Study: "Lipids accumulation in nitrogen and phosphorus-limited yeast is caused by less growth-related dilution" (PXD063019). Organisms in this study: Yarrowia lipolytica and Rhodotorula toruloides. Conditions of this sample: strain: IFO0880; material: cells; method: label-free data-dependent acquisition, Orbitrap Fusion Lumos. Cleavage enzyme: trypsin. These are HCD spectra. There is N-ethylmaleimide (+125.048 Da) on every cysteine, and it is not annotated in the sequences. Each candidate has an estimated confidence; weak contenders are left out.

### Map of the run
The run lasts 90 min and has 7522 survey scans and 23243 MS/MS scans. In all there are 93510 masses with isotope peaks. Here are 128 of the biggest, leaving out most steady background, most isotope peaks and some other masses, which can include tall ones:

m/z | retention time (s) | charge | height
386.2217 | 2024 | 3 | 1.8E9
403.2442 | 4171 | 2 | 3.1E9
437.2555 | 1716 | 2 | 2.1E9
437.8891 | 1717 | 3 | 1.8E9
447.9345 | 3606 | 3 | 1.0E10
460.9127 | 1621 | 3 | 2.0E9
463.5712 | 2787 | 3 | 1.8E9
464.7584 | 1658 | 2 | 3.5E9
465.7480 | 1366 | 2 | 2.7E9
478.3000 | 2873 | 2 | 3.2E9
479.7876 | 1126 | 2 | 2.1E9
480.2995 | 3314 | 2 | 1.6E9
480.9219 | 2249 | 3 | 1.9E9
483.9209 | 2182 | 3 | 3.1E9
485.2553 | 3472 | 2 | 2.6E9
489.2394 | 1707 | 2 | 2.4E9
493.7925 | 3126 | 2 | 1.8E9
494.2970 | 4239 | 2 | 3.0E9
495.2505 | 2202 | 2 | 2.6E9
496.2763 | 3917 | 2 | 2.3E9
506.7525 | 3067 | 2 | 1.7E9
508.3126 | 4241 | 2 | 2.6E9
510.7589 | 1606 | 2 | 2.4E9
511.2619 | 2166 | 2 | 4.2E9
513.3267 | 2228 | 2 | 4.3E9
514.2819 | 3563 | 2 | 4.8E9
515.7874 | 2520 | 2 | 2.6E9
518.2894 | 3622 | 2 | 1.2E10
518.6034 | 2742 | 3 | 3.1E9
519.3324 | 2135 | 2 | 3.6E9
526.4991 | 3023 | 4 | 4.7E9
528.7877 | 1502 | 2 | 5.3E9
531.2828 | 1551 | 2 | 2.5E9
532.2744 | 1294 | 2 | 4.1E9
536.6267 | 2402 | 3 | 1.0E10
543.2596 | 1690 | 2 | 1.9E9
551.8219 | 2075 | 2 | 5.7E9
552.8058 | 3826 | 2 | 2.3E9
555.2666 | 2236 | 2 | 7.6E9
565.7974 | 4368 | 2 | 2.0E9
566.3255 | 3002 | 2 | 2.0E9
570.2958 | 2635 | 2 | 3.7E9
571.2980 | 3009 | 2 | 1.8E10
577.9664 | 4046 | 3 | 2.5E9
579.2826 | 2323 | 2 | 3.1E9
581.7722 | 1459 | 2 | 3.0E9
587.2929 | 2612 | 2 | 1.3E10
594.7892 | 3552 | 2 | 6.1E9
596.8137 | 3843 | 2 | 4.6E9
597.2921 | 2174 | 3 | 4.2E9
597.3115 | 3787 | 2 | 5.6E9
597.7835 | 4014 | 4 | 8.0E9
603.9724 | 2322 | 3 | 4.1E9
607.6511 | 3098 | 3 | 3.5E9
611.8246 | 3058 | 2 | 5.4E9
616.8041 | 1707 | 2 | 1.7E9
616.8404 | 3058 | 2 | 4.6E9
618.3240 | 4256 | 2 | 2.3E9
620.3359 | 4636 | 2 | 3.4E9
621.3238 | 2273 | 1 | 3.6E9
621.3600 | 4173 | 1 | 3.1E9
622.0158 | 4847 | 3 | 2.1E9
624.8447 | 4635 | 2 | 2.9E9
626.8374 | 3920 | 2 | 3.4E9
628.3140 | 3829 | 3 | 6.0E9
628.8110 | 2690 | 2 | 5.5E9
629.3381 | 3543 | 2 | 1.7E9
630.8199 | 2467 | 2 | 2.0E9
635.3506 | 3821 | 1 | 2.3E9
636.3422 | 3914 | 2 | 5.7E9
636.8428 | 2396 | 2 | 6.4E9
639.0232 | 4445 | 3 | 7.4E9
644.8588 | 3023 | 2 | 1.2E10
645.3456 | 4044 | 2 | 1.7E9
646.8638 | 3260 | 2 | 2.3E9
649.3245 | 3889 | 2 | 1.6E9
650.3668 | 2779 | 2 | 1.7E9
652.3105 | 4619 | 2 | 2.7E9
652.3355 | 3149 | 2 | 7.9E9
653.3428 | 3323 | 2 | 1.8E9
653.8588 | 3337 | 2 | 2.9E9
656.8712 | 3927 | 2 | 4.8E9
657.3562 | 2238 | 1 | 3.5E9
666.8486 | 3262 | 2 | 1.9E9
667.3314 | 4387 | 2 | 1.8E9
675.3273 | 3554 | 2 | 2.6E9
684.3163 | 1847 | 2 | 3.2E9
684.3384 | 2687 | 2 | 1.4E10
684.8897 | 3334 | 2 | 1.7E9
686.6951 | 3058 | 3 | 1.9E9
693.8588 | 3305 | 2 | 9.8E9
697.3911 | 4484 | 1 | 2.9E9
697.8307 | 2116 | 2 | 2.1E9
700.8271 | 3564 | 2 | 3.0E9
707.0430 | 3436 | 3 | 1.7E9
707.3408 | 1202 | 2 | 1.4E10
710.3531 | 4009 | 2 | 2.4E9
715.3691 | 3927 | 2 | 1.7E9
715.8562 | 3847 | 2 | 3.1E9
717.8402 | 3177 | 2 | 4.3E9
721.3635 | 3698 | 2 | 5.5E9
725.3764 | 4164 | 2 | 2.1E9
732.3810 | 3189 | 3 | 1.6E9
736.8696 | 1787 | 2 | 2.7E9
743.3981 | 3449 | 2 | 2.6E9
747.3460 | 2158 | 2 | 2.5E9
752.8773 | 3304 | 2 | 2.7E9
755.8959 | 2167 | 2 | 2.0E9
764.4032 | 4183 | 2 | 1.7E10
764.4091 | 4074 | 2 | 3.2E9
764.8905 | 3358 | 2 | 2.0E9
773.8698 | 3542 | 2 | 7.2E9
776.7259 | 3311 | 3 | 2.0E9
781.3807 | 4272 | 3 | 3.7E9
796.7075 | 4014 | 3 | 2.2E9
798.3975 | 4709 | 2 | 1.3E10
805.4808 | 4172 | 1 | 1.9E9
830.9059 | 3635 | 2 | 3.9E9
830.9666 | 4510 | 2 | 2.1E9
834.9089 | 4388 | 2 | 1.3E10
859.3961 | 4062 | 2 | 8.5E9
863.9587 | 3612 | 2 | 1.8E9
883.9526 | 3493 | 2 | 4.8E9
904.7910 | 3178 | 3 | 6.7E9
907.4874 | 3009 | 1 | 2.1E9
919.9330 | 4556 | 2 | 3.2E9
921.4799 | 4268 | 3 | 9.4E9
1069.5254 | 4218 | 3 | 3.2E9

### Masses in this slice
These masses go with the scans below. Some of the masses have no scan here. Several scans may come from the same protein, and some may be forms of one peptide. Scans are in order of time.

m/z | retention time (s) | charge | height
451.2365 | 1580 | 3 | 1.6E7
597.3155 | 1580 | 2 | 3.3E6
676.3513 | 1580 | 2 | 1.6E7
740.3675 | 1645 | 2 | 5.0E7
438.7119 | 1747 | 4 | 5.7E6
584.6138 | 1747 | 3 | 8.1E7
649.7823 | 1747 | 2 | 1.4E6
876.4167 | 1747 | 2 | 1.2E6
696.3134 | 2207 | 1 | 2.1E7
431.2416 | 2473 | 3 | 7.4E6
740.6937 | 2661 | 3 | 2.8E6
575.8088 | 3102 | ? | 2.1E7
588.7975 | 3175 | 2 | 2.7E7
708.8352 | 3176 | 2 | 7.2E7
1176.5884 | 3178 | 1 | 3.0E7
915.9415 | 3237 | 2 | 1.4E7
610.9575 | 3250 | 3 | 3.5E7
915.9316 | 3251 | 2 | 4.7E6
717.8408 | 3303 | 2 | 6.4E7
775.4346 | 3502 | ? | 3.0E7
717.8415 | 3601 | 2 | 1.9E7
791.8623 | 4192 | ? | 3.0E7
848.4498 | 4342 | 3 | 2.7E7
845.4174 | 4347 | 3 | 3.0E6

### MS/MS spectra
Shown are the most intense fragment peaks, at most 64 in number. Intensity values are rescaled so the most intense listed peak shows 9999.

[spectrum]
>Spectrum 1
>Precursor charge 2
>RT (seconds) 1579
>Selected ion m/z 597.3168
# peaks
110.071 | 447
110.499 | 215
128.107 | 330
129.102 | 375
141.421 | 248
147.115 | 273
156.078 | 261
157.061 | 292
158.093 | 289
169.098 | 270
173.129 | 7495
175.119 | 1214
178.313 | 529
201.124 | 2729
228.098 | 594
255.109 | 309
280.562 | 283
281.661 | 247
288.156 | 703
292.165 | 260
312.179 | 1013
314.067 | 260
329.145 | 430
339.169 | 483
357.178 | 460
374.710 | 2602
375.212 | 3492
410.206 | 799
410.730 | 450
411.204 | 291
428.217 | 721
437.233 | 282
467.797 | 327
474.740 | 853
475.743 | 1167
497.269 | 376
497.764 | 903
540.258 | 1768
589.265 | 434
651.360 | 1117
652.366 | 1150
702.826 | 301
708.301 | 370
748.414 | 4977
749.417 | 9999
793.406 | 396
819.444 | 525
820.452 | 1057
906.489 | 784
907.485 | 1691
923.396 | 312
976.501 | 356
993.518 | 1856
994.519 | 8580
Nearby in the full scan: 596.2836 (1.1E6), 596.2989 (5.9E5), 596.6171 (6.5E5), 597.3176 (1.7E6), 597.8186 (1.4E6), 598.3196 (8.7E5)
Interpretation: TVSSAPPIEHR 0.99
Protein: BY PROTMAP: gi|342321288|gb|EGU13222.1| zinc metalloprotease [Rhodotorula glutinis ATCC 204091] (FGENESH: predicted gene_9.365, A0A0K3CJR0)
Matched peaks:
Imm-H 110.071
y1-17 158.093
int. AP 169.098
a2 173.129
y1 175.119
b2 201.124
b3 288.156
y2 312.179
b4-18 357.178
y6^2+ 374.710
b5-18 428.217
y9^2+ 497.269
y5 651.360
y6 748.414
y7 819.444
y8 906.489
y9-17 976.501
y9 993.518

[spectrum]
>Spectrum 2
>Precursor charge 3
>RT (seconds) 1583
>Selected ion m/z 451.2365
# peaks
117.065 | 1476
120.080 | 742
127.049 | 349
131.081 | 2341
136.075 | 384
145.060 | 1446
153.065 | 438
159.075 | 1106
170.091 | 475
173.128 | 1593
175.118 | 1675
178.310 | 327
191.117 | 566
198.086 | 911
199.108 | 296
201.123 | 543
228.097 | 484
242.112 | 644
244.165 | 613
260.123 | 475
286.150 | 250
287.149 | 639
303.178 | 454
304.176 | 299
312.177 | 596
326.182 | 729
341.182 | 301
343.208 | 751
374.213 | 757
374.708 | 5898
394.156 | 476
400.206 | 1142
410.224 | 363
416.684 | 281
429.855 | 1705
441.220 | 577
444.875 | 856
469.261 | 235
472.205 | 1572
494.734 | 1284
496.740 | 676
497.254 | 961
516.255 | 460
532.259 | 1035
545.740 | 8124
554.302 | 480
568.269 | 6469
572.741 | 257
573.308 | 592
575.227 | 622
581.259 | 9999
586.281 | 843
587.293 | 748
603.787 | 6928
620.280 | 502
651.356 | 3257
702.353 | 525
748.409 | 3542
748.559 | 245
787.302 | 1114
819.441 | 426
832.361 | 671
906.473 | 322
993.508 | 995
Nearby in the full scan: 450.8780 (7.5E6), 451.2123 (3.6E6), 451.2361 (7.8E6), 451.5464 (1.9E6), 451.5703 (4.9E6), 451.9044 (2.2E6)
Against scan 1, this peptide measures about 158.07 Da heavier. The two peak together, so the shorter may have broken off the longer in the ion source. The peaks in common include scan 1's y1, y2, y5, y6, y6^2+, y7, y8 and y9.
Interpretation: SATVSSAPPIEHR 0.99
Protein: BY PROTMAP: gi|342321288|gb|EGU13222.1| zinc metalloprotease [Rhodotorula glutinis ATCC 204091] (FGENESH: predicted gene_9.365, A0A0K3CJR0)
Matched peaks:
a2 131.081
b2 159.075
y1 175.118
b3-18 242.112
b3 260.123
y2 312.177
y5^2+ 326.182
b4-18 341.182
y6^2+ 374.708
y7^2+ 410.224
y3 441.220
y9^2+ 497.254
y4 554.302
b7-18 586.281
y5 651.356
y6 748.409
y7 819.441
y8 906.473
y9 993.508

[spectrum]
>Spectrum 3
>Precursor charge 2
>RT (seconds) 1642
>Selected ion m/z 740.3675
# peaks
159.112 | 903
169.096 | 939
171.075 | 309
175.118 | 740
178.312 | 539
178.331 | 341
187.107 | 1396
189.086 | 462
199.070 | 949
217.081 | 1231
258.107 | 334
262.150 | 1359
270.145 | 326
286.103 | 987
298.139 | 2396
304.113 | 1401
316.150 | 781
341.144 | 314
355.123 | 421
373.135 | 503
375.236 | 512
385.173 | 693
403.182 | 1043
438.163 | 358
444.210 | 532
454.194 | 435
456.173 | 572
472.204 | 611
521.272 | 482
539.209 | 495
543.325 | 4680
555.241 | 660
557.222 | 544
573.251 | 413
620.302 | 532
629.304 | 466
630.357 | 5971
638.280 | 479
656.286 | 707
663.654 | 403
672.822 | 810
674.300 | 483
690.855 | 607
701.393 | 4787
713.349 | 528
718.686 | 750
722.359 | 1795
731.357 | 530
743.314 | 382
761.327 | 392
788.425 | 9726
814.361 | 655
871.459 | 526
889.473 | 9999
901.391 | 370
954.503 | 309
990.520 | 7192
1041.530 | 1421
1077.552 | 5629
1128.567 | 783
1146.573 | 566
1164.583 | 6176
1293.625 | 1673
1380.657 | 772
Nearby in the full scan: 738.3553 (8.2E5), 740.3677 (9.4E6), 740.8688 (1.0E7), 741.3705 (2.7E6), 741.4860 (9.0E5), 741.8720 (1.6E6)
Interpretation: VSESSTTSASPALSR 0.99
Protein: BY PROTMAP: gi|342321288|gb|EGU13222.1| zinc metalloprotease [Rhodotorula glutinis ATCC 204091] (FGENESH: predicted gene_9.365, A0A0K3CJR0)
Matched peaks:
a2 159.112
b2-18 169.096
int. ST-18 171.075
y1 175.118
b2 187.107
int. ST 189.086
int. SE-18 199.070
int. SE 217.081
y2 262.150
int. SES-18 286.103
b3-18 298.139
int. SES 304.113
b3 316.150
y3 375.236
b4-18 385.173
b4 403.182
b5-18 472.204
y5 543.325
b6-18 573.251
y6 630.357
b7-18 674.300
y7 701.393
prec-18^2+ 731.357
b8-18 761.327
y8 788.425
y9-18 871.459
y9 889.473
y10 990.520
y11 1077.552
y12-18 1146.573
y12 1164.583
y13 1293.625
y14 1380.657

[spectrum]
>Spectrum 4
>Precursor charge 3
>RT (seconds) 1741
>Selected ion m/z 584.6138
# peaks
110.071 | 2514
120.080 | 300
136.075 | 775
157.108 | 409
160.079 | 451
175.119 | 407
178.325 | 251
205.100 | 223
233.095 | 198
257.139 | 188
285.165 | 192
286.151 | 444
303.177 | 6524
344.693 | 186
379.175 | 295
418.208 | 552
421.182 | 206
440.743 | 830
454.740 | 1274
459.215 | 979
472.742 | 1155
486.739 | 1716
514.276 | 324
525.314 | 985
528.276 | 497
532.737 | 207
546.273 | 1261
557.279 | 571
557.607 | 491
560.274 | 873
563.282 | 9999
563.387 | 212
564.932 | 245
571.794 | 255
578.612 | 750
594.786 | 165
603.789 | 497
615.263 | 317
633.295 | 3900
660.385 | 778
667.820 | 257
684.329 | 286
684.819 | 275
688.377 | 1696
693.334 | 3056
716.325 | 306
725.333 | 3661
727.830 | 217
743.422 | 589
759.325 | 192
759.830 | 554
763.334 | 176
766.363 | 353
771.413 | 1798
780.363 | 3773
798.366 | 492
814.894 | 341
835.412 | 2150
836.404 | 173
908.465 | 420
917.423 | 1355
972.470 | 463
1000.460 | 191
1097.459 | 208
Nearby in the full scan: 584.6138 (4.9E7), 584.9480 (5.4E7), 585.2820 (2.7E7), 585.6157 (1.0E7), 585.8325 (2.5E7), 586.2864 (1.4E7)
Interpretation: RPLSAYM(+15.99)HFSQDQR 0.99
Protein: High mobility group box domain-containing protein (AAT19DRAFT_10573, A0A2S9ZZ79)
Matched peaks:
Imm-H 110.071
Imm-F 120.080
Imm-Y 136.075
y1-18 157.108
y1 175.119
y2-18 285.165
y2-17 286.151
y2 303.177
b6^2+ 344.693
y3 418.208
y7^2+ 459.215
b8^2+ 486.739
b5 525.314
y8^2+ 532.737
b9^2+ 560.274
prec-64^3+ 563.282
prec-18^3+ 578.612
b10-18^2+ 594.786
b10^2+ 603.789
y5 633.295
a6 660.385
b11^2+ 667.820
b6 688.377
b12-18^2+ 716.325
b12^2+ 725.333
y6-17 763.334
y13-64^2+ 766.363
b7-64 771.413
y6 780.363
y13^2+ 798.366
b7 835.412
y7 917.423
b8 972.470
y8-64 1000.460

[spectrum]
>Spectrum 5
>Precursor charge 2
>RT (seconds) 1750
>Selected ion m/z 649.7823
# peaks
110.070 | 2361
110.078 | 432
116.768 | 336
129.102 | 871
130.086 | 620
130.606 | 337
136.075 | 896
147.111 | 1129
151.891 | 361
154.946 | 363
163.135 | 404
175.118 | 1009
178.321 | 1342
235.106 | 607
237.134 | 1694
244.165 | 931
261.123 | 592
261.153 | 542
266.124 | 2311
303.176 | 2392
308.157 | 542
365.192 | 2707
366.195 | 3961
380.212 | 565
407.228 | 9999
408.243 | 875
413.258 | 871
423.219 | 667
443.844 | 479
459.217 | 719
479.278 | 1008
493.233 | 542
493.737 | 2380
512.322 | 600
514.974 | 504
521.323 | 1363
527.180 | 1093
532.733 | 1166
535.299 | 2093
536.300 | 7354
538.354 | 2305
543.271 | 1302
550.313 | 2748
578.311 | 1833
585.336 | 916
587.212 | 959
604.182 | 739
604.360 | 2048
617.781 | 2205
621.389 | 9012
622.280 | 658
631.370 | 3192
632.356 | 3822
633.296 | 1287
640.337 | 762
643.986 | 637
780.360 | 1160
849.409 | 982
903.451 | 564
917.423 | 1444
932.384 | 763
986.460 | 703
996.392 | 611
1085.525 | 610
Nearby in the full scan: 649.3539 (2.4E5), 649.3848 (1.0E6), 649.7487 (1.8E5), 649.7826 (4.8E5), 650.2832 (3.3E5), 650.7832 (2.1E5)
Against scan 4, the neutral mass is about 453.27 Da lighter. The two peak together, so the shorter may have broken off the longer in the ion source. Recurring here: that scan's y1, y2, y5, y6, y7, y7^2+ and y8^2+. Moved by the same mass: scan 4's b6 to 235.106 (b2 here).
Interpretation: AYM(+15.99)HFSQDQR 0.85
Protein: High mobility group box domain-containing protein (AAT19DRAFT_10573, A0A2S9ZZ79)
Matched peaks:
Imm-H 110.070
Imm-Y 136.075
y1 175.118
b2 235.106
y2 303.176
y7^2+ 459.217
y8^2+ 532.733
prec-64^2+ 617.781
y5 633.296
y6 780.360
y7 917.423
b8 996.392

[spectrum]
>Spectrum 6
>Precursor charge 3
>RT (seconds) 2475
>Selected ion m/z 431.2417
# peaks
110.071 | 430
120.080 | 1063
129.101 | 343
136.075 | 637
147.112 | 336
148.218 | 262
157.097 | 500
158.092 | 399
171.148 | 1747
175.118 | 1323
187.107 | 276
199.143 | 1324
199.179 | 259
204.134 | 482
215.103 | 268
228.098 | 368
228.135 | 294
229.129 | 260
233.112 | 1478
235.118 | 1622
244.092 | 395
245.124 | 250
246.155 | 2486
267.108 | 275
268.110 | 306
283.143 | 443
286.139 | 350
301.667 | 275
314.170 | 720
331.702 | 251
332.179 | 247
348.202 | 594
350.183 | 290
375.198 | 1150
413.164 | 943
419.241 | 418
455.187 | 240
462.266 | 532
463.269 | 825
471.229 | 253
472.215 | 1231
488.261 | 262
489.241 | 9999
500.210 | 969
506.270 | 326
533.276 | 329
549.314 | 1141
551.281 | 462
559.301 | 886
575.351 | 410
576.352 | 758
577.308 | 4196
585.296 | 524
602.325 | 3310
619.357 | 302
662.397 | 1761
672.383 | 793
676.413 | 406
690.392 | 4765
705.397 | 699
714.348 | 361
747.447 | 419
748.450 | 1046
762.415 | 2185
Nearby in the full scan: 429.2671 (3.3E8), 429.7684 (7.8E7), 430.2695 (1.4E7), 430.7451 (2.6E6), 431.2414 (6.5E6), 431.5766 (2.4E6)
Interpretation: PHLATGLINEAR 0.99
Protein: BY PROTMAP: gi|342321075|gb|EGU13013.1| Proteophosphoglycan 5 [Rhodotorula glutinis ATCC 204091] (FGENESH: predicted gene_5.605, A0A0K3CBS0)
Matched peaks:
Imm-H 110.071
y1-17 158.092
y1 175.118
int. IN 228.135
y2-17 229.129
b2 235.118
int. NE 244.092
y4^2+ 245.124
y2 246.155
y5^2+ 301.667
b3 348.202
y3 375.198
b4 419.241
y4-18 471.229
y4-17 472.215
y4 489.241
a6 549.314
b11^2+ 559.301
b6 577.308
y5-17 585.296
y5 602.325
a7 662.397
b7-18 672.383
b7 690.392

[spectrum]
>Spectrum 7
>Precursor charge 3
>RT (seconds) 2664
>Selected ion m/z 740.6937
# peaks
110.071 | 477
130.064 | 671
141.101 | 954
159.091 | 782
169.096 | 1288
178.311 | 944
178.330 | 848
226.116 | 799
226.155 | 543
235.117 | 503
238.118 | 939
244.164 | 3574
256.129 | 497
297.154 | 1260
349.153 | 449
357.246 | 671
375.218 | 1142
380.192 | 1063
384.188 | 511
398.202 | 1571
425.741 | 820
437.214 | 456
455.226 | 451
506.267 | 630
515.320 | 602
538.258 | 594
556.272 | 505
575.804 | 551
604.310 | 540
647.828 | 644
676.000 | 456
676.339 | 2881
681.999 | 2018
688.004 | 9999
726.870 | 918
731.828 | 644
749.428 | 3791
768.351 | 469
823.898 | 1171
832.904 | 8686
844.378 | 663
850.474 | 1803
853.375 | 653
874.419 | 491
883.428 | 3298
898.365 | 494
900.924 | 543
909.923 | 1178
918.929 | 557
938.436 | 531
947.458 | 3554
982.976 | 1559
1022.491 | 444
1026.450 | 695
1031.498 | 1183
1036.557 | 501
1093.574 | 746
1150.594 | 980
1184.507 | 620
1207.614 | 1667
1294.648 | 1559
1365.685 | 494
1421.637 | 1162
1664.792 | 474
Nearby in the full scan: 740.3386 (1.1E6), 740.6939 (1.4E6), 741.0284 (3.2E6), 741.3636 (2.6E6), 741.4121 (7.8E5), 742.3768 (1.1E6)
Interpretation: ASPAGATPDSASGGGWTPHSALPK 0.99
Protein: BY PROTMAP: gi|342321075|gb|EGU13013.1| Proteophosphoglycan 5 [Rhodotorula glutinis ATCC 204091] (FGENESH: predicted gene_5.605, A0A0K3CBS0)
Matched peaks:
Imm-H 110.071
int. PA-28 141.101
Imm-W 159.091
int. PA 169.096
int. PAG 226.116
y2-18 226.155
int. PH 235.117
b3-18 238.118
y2 244.164
b3 256.129
int. PAGA 297.154
y3 357.246
y7^2+ 375.218
b5 384.188
int. PAGAT 398.202
y8^2+ 425.741
b6-18 437.214
b6 455.226
int. PHSAL 506.267
y5 515.320
b7-18 538.258
b7 556.272
y11^2+ 575.804
y12^2+ 604.310
y13^2+ 647.828
y22^3+ 688.004
y15^2+ 726.870
y7 749.428
b9 768.351
y17-18^2+ 823.898
y17^2+ 832.904
b19-18^2+ 844.378
y8 850.474
b19^2+ 853.375
y18-18^2+ 874.419
y18^2+ 883.428
y20-18^2+ 938.436
y20^2+ 947.458
y21^2+ 982.976
y22-18^2+ 1022.491
y22^2+ 1031.498
y9 1036.557
y10 1093.574
y11 1150.594
b15 1184.507
y12 1207.614
y13 1294.648
y14 1365.685
y17 1664.792

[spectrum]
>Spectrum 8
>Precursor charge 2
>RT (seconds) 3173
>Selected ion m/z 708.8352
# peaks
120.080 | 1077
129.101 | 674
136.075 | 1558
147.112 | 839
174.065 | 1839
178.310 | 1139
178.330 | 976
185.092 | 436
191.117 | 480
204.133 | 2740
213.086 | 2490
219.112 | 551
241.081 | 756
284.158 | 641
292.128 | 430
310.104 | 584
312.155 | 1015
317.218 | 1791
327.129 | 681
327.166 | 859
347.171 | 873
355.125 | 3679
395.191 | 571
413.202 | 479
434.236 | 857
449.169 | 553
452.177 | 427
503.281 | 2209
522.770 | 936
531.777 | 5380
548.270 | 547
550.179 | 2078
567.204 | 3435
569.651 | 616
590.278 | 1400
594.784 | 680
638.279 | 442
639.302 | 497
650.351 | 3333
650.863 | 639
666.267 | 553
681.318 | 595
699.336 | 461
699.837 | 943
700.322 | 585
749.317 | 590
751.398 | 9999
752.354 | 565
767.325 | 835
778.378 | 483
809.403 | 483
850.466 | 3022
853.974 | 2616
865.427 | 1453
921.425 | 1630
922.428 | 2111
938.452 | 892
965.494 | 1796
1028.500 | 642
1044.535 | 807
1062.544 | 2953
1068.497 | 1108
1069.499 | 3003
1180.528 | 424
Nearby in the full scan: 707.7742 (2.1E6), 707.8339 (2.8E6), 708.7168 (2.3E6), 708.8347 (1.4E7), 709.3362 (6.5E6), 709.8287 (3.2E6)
Interpretation: (-18.01)-EENPDVTFGEIGK 0.75
Protein: High mobility group box domain-containing protein (AAT19DRAFT_10573, A0A2S9ZZ79), if the peptide is right
Matched peaks:
Imm-F 120.080
y1-18 129.101
y1 147.112
y2 204.133
a2 213.086
b2 241.081
int. PDV 312.155
y3 317.218
a3 327.129
b3 355.125
int. PDVT 413.202
b4 452.177
y5 503.281
y10-18^2+ 522.770
y10^2+ 531.777
b5-17 550.179
b5 567.204
a6 638.279
y6 650.351
b6 666.267
prec-17^2+ 700.322
y7 751.398
b7 767.325
y8 850.466
y9 965.494
y10-18 1044.535
y10 1062.544

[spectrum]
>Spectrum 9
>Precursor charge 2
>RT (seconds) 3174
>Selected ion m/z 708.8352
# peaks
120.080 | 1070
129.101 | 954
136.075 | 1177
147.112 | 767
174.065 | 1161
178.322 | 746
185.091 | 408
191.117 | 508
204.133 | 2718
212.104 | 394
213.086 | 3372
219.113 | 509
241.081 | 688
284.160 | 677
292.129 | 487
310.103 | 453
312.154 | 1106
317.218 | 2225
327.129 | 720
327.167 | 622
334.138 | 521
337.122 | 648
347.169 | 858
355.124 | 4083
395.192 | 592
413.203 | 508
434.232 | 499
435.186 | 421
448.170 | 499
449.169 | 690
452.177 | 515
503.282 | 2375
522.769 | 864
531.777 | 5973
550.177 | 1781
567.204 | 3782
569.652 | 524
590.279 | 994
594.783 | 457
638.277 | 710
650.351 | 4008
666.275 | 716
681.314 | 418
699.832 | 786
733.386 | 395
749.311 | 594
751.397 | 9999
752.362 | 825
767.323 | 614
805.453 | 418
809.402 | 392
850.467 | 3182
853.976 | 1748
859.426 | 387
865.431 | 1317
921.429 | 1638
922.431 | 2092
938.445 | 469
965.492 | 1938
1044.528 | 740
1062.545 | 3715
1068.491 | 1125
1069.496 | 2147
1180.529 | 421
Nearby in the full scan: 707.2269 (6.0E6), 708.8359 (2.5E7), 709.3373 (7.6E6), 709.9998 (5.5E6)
Interpretation: (-18.01)-EENPDVTFGEIGK 0.75
Protein: High mobility group box domain-containing protein (AAT19DRAFT_10573, A0A2S9ZZ79), if the peptide is right
Matched peaks:
Imm-F 120.080
y1-18 129.101
y1 147.112
y2 204.133
int. NP 212.104
a2 213.086
b2 241.081
int. PDV 312.154
y3 317.218
a3 327.129
int. FGE 334.138
b3 355.124
int. PDVT 413.203
int. TFGE 435.186
b4 452.177
y5 503.282
y10-18^2+ 522.769
y10^2+ 531.777
b5-17 550.177
b5 567.204
a6 638.277
y6 650.351
b6 666.275
prec-18^2+ 699.832
y7-18 733.386
b7-18 749.311
y7 751.397
b7 767.323
y8 850.467
y9 965.492
y10-18 1044.528
y10 1062.545

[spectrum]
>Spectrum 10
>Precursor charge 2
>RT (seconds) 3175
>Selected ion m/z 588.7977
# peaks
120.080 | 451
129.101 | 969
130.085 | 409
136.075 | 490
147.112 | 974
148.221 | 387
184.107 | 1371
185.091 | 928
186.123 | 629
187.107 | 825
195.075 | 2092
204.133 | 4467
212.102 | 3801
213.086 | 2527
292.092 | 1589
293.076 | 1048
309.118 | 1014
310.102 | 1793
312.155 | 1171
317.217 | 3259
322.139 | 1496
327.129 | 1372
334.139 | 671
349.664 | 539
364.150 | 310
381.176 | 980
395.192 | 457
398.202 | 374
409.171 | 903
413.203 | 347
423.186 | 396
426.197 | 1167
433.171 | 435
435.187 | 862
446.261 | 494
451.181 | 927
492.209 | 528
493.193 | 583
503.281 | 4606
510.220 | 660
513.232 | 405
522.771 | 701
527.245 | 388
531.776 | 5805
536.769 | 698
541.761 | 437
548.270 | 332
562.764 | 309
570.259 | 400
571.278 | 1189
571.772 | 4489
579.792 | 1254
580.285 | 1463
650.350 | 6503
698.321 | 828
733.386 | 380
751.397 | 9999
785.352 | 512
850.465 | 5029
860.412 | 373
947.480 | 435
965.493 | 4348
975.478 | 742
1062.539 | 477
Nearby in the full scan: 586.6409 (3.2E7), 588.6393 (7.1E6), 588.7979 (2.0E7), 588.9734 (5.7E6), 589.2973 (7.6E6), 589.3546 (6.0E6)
Interpretation: NPDVTFGEIGK 0.99
Protein: High mobility group box domain-containing protein (AAT19DRAFT_10573, A0A2S9ZZ79)
Matched peaks:
Imm-F 120.080
y1-18 129.101
y1-17 130.085
y1 147.112
a2 184.107
int. PD-28 185.091
y2-18 186.123
y2-17 187.107
b2-17 195.075
y2 204.133
b2 212.102
int. PD 213.086
b3-18 309.118
b3-17 310.102
int. PDV 312.155
y3 317.217
b3 327.129
int. FGE 334.139
a4 398.202
b4-17 409.171
int. PDVT 413.203
b4 426.197
int. TFGE 435.187
y4 446.261
y5 503.281
b5-17 510.220
y10-18^2+ 522.771
b5 527.245
y10^2+ 531.776
prec-18^2+ 579.792
prec-17^2+ 580.285
y6 650.350
y7-18 733.386
y7 751.397
y8 850.465
y9-18 947.480
y9 965.493
y10 1062.539

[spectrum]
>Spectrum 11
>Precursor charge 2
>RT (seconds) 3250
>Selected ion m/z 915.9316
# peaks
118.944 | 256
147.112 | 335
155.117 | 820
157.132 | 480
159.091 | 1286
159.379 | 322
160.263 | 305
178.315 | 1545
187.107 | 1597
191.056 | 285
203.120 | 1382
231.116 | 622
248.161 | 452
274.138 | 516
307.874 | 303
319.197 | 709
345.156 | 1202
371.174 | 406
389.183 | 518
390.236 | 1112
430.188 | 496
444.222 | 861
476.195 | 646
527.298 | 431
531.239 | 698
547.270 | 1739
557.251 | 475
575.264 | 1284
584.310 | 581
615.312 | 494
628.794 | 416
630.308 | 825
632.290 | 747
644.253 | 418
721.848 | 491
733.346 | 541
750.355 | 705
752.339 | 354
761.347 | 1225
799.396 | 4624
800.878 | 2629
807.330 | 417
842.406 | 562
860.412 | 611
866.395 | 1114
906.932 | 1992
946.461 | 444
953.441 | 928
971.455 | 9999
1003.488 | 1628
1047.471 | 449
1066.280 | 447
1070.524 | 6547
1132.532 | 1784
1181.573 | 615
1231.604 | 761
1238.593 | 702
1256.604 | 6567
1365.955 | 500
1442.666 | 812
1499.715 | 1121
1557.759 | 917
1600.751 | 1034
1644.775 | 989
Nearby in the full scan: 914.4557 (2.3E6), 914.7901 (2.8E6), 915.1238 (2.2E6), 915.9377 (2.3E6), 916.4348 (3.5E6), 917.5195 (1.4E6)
Interpretation: VMTGWWVGDNTGHAATK 0.99
Protein: Uncharacterized protein (FGENESH: predicted gene_2.374, A0A0K3C6Q1)
Matched peaks:
y1 147.112
Imm-W 159.091
a2 203.120
b2 231.116
y2 248.161
y3 319.197
int. TGW 345.156
b4-18 371.174
b4 389.183
y4 390.236
int. GWW 430.188
int. MTGW 476.195
y5 527.298
int. TGWW 531.239
a5 547.270
b5-18 557.251
b5 575.264
y6 584.310
y12^2+ 628.794
y13^2+ 721.848
a6 733.346
y14^2+ 750.355
b6 761.347
y8 799.396
y15^2+ 800.878
b7-18 842.406
b7 860.412
y16^2+ 866.395
prec-18^2+ 906.932
y10-18 953.441
y10 971.455
y11 1070.524
y12-18 1238.593
y12 1256.604
y13 1442.666
y14 1499.715
y15 1600.751

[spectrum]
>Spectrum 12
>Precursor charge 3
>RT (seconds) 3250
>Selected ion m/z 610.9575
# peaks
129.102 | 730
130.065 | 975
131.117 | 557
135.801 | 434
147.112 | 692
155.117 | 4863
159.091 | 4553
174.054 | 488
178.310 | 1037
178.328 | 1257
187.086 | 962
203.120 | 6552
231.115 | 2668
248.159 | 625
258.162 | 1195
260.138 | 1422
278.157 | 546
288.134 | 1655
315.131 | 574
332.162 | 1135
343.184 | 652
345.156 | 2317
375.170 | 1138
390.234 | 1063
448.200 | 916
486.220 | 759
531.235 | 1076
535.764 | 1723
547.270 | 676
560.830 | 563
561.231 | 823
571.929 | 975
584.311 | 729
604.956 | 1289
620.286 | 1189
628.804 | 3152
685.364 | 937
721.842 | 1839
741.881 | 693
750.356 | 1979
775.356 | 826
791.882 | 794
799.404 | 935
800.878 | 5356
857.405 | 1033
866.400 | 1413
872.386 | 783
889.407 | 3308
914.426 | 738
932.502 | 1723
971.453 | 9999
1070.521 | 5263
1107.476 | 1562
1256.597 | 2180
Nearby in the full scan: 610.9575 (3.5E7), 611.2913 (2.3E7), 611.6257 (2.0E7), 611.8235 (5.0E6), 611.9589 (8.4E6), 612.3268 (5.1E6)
Same neutral mass as scan 11, in a different charge state and at about the same time. The peaks in common include that scan's y10, y11, y12, y12^2+, y13^2+, y14^2+, y15^2+ and y16^2+.
Interpretation: VMTGWWVGDNTGHAATK 0.99
Protein: Uncharacterized protein (FGENESH: predicted gene_2.374, A0A0K3C6Q1)
Matched peaks:
y1-18 129.102
y1 147.112
Imm-W 159.091
a2 203.120
b2 231.115
y2 248.159
b3 332.162
y7^2+ 343.184
int. TGW 345.156
y4 390.234
int. TGWW 531.235
y11^2+ 535.764
y6 584.311
prec-18^3+ 604.956
y12-17^2+ 620.286
y12^2+ 628.804
y7 685.364
y13^2+ 721.842
y14^2+ 750.356
y8 799.404
y15^2+ 800.878
y16^2+ 866.400
y9 914.426
y10 971.453
y11 1070.521
y12 1256.597

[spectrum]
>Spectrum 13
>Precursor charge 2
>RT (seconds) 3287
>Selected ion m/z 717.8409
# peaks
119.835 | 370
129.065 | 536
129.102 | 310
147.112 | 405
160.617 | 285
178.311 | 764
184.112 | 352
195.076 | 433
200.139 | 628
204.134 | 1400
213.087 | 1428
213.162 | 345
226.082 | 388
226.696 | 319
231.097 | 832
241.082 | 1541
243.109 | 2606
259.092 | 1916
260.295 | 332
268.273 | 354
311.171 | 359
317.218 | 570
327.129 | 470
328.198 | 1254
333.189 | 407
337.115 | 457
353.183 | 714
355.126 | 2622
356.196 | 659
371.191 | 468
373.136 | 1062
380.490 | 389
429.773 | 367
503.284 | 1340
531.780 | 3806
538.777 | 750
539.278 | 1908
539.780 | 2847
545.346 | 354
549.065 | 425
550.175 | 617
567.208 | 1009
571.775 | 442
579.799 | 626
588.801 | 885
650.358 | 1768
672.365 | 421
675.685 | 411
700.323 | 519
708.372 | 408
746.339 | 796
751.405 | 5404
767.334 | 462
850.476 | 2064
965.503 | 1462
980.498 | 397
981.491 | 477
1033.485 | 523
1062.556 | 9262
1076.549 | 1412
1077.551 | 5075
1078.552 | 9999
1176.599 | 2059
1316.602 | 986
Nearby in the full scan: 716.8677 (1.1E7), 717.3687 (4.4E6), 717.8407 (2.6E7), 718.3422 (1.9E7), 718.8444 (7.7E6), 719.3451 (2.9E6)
Compared with scan 10, the neutral mass is about 258.09 Da heavier. Recurring here: scan 10's y3, y5, y6, y7, y8, y9, y10 and y10^2+.
Interpretation: EENPDVTFGEIGK 0.99
Protein: High mobility group box domain-containing protein (AAT19DRAFT_10573, A0A2S9ZZ79)
Matched peaks:
y1-18 129.102
y1 147.112
y2 204.134
int. PD 213.087
a2 231.097
b2-18 241.082
b2 259.092
y3 317.218
int. NPD 327.129
b3-18 355.126
b3 373.136
y5 503.284
y10^2+ 531.780
b5-18 567.208
y11-18^2+ 579.799
y11^2+ 588.801
y6 650.358
y7 751.405
b7-18 767.334
y8 850.476
y9 965.503
y10 1062.556
y11 1176.599

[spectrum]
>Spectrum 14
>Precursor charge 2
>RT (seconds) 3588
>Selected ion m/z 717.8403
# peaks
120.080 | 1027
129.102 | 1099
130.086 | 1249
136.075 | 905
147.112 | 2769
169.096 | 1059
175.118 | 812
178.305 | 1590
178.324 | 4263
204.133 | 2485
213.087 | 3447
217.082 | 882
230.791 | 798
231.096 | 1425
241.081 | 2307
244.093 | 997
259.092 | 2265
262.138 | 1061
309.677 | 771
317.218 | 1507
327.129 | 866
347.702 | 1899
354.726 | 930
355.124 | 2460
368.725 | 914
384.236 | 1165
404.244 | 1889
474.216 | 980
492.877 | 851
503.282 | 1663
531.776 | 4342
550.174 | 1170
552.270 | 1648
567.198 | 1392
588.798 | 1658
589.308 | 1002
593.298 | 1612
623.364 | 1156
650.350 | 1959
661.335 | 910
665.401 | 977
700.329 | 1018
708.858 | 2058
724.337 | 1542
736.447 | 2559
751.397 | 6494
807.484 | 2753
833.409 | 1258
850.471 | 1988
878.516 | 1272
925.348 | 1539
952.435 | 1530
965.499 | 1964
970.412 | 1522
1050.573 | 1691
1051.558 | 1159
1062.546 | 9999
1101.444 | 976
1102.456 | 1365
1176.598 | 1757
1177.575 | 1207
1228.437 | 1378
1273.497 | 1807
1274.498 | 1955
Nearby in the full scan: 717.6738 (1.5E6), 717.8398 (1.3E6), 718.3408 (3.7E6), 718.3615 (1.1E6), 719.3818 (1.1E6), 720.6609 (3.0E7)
Same precursor as scan 13, but 5 min later. Shared peaks include scan 13's y6, y7, y8, y9, y10, y10^2+, y11 and y11^2+.
Interpretation: EENPDVTFGEIGK 0.99
Protein: High mobility group box domain-containing protein (AAT19DRAFT_10573, A0A2S9ZZ79)
Matched peaks:
Imm-F 120.080
y1-18 129.102
y1-17 130.086
y1 147.112
y2 204.133
int. PD 213.087
a2 231.096
b2-18 241.081
int. EN 244.093
b2 259.092
y3 317.218
int. NPD 327.129
b3-18 355.124
y5 503.282
y10^2+ 531.776
y11^2+ 588.798
y6 650.350
y7 751.397
y8 850.471
y9 965.499
y10 1062.546
b10-17 1101.444
y11 1176.598

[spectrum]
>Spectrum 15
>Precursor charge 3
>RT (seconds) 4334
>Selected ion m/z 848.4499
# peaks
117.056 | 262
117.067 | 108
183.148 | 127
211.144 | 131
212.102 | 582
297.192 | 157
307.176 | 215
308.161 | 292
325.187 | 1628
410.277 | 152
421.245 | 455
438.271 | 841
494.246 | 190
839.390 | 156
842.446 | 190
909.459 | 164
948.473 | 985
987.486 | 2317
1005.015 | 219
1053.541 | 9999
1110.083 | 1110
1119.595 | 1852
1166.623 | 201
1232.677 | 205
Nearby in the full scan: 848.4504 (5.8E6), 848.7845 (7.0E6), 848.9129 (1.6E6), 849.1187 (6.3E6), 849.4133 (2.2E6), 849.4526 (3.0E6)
Interpretation: NPLLPLPARPPQFDPPSSSGATAGR 0.90
Protein: BY PROTMAP: gi|342321288|gb|EGU13222.1| zinc metalloprotease [Rhodotorula glutinis ATCC 204091] (FGENESH: predicted gene_9.365, A0A0K3CJR0)
Matched peaks:
int. PL-28 183.148
int. PL 211.144
b2 212.102
a3 297.192
b3-18 307.176
b3-17 308.161
b3 325.187
a4 410.277
b4-17 421.245
b4 438.271
y11^2+ 494.246
prec-18^3+ 842.446
y19^2+ 948.473
y11 987.486
y20^2+ 1005.015
y21^2+ 1053.541
y22^2+ 1110.083
y23^2+ 1166.623

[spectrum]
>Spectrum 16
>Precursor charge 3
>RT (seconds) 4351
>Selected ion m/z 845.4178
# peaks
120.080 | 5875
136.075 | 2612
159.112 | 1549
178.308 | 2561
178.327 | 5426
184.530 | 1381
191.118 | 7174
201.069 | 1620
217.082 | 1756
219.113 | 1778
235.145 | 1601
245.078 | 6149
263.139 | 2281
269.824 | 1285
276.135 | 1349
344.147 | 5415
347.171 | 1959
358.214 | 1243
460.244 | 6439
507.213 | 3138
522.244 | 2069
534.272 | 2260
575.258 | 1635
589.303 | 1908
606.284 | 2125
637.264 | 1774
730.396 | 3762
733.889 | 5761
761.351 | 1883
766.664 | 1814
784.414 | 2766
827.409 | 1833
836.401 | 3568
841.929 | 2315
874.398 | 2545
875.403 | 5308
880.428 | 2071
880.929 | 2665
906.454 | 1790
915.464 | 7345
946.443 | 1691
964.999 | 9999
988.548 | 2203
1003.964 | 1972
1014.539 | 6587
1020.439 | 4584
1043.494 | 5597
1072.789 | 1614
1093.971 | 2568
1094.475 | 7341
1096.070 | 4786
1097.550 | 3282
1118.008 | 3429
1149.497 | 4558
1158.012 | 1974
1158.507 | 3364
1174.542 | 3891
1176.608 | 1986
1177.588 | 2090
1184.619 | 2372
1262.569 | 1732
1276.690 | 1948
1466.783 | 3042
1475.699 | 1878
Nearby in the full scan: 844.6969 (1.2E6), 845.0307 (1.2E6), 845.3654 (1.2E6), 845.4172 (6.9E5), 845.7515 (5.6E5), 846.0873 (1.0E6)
Interpretation: DEVYVVFDTPGQVELSTNHGSLK 0.90
Protein: GPN-loop GTPase 2 (RHTO0S_06e03224g, A0A061AWK6)
Matched peaks:
Imm-F 120.080
Imm-Y 136.075
a2 217.082
b2 245.078
b3 344.147
b4 507.213
b5 606.284
y14^2+ 733.889
y15^2+ 784.414
y16^2+ 841.929
y17-18^2+ 906.454
y17^2+ 915.464
y18^2+ 964.999
y19^2+ 1014.539
y20^2+ 1096.070
y11 1184.619
y14 1466.783
Probable second peptide in the scan: AFQFTDEHGEVCPANWDPESK (3+), giving b2 219.113, y4 460.244, y6 761.351, y7 875.403, y9 1043.494

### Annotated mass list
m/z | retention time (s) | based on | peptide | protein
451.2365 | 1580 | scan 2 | SATVSSAPPIEHR | BY PROTMAP: gi|342321288|gb|EGU13222.1| zinc metalloprotease [Rhodotorula glutinis ATCC 204091] (A0A0K3CJR0)
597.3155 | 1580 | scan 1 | TVSSAPPIEHR | BY PROTMAP: gi|342321288|gb|EGU13222.1| zinc metalloprotease [Rhodotorula glutinis ATCC 204091] (A0A0K3CJR0)
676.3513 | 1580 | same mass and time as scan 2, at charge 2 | SATVSSAPPIEHR | BY PROTMAP: gi|342321288|gb|EGU13222.1| zinc metalloprotease [Rhodotorula glutinis ATCC 204091] (A0A0K3CJR0)
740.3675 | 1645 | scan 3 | VSESSTTSASPALSR | BY PROTMAP: gi|342321288|gb|EGU13222.1| zinc metalloprotease [Rhodotorula glutinis ATCC 204091] (A0A0K3CJR0)
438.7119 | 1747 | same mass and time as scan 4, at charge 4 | RPLSAYM(+15.99)HFSQDQR | High mobility group box domain-containing protein (A0A2S9ZZ79)
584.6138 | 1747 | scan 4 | RPLSAYM(+15.99)HFSQDQR | High mobility group box domain-containing protein (A0A2S9ZZ79)
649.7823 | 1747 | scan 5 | AYM(+15.99)HFSQDQR | High mobility group box domain-containing protein (A0A2S9ZZ79)
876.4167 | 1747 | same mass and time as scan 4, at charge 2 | RPLSAYM(+15.99)HFSQDQR | High mobility group box domain-containing protein (A0A2S9ZZ79)
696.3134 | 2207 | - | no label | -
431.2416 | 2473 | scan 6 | PHLATGLINEAR | BY PROTMAP: gi|342321075|gb|EGU13013.1| Proteophosphoglycan 5 [Rhodotorula glutinis ATCC 204091] (A0A0K3CBS0)
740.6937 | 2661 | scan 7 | ASPAGATPDSASGGGWTPHSALPK | BY PROTMAP: gi|342321075|gb|EGU13013.1| Proteophosphoglycan 5 [Rhodotorula glutinis ATCC 204091] (A0A0K3CBS0)
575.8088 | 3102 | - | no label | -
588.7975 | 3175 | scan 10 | NPDVTFGEIGK | High mobility group box domain-containing protein (A0A2S9ZZ79)
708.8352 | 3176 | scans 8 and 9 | (-18.01)-EENPDVTFGEIGK (uncertain) | High mobility group box domain-containing protein (A0A2S9ZZ79), if the peptide is right
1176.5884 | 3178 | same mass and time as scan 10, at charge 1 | NPDVTFGEIGK | High mobility group box domain-containing protein (A0A2S9ZZ79)
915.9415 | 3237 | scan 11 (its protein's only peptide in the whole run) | VMTGWWVGDNTGHAATK | Uncharacterized protein (A0A0K3C6Q1) (rests on one peptide)
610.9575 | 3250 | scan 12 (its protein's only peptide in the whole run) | VMTGWWVGDNTGHAATK | Uncharacterized protein (A0A0K3C6Q1) (rests on one peptide)
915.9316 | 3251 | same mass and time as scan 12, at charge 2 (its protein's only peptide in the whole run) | VMTGWWVGDNTGHAATK | Uncharacterized protein (A0A0K3C6Q1) (rests on one peptide)
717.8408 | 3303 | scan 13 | EENPDVTFGEIGK | High mobility group box domain-containing protein (A0A2S9ZZ79)
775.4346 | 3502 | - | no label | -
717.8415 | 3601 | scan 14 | EENPDVTFGEIGK | High mobility group box domain-containing protein (A0A2S9ZZ79)
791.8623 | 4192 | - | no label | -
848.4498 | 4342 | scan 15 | NPLLPLPARPPQFDPPSSSGATAGR | BY PROTMAP: gi|342321288|gb|EGU13222.1| zinc metalloprotease [Rhodotorula glutinis ATCC 204091] (A0A0K3CJR0)
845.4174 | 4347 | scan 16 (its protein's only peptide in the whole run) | DEVYVVFDTPGQVELSTNHGSLK | GPN-loop GTPase 2 (A0A061AWK6) (rests on one peptide)

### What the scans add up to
- Scans 1, 2, 3 and 15: 4 peptides of BY PROTMAP: gi|342321288|gb|EGU13222.1| zinc metalloprotease [Rhodotorula glutinis ATCC 204091] (FGENESH: predicted gene_9.365, A0A0K3CJR0). These scans cover residues 236-260, 1603-1617 and 1627-1639 of its 1982 residues.
- Scans 4, 5, 10, 13 and 14: 4 peptides of High mobility group box domain-containing protein (AAT19DRAFT_10573, A0A2S9ZZ79). These scans cover residues 27-40 and 45-57 of its 135 residues. Scans 8 and 9 may belong here too.
- Scans 6 and 7: 2 peptides of BY PROTMAP: gi|342321075|gb|EGU13013.1| Proteophosphoglycan 5 [Rhodotorula glutinis ATCC 204091] (FGENESH: predicted gene_5.605, A0A0K3CBS0). These scans cover residues 351-362 and 493-516 of its 904 residues.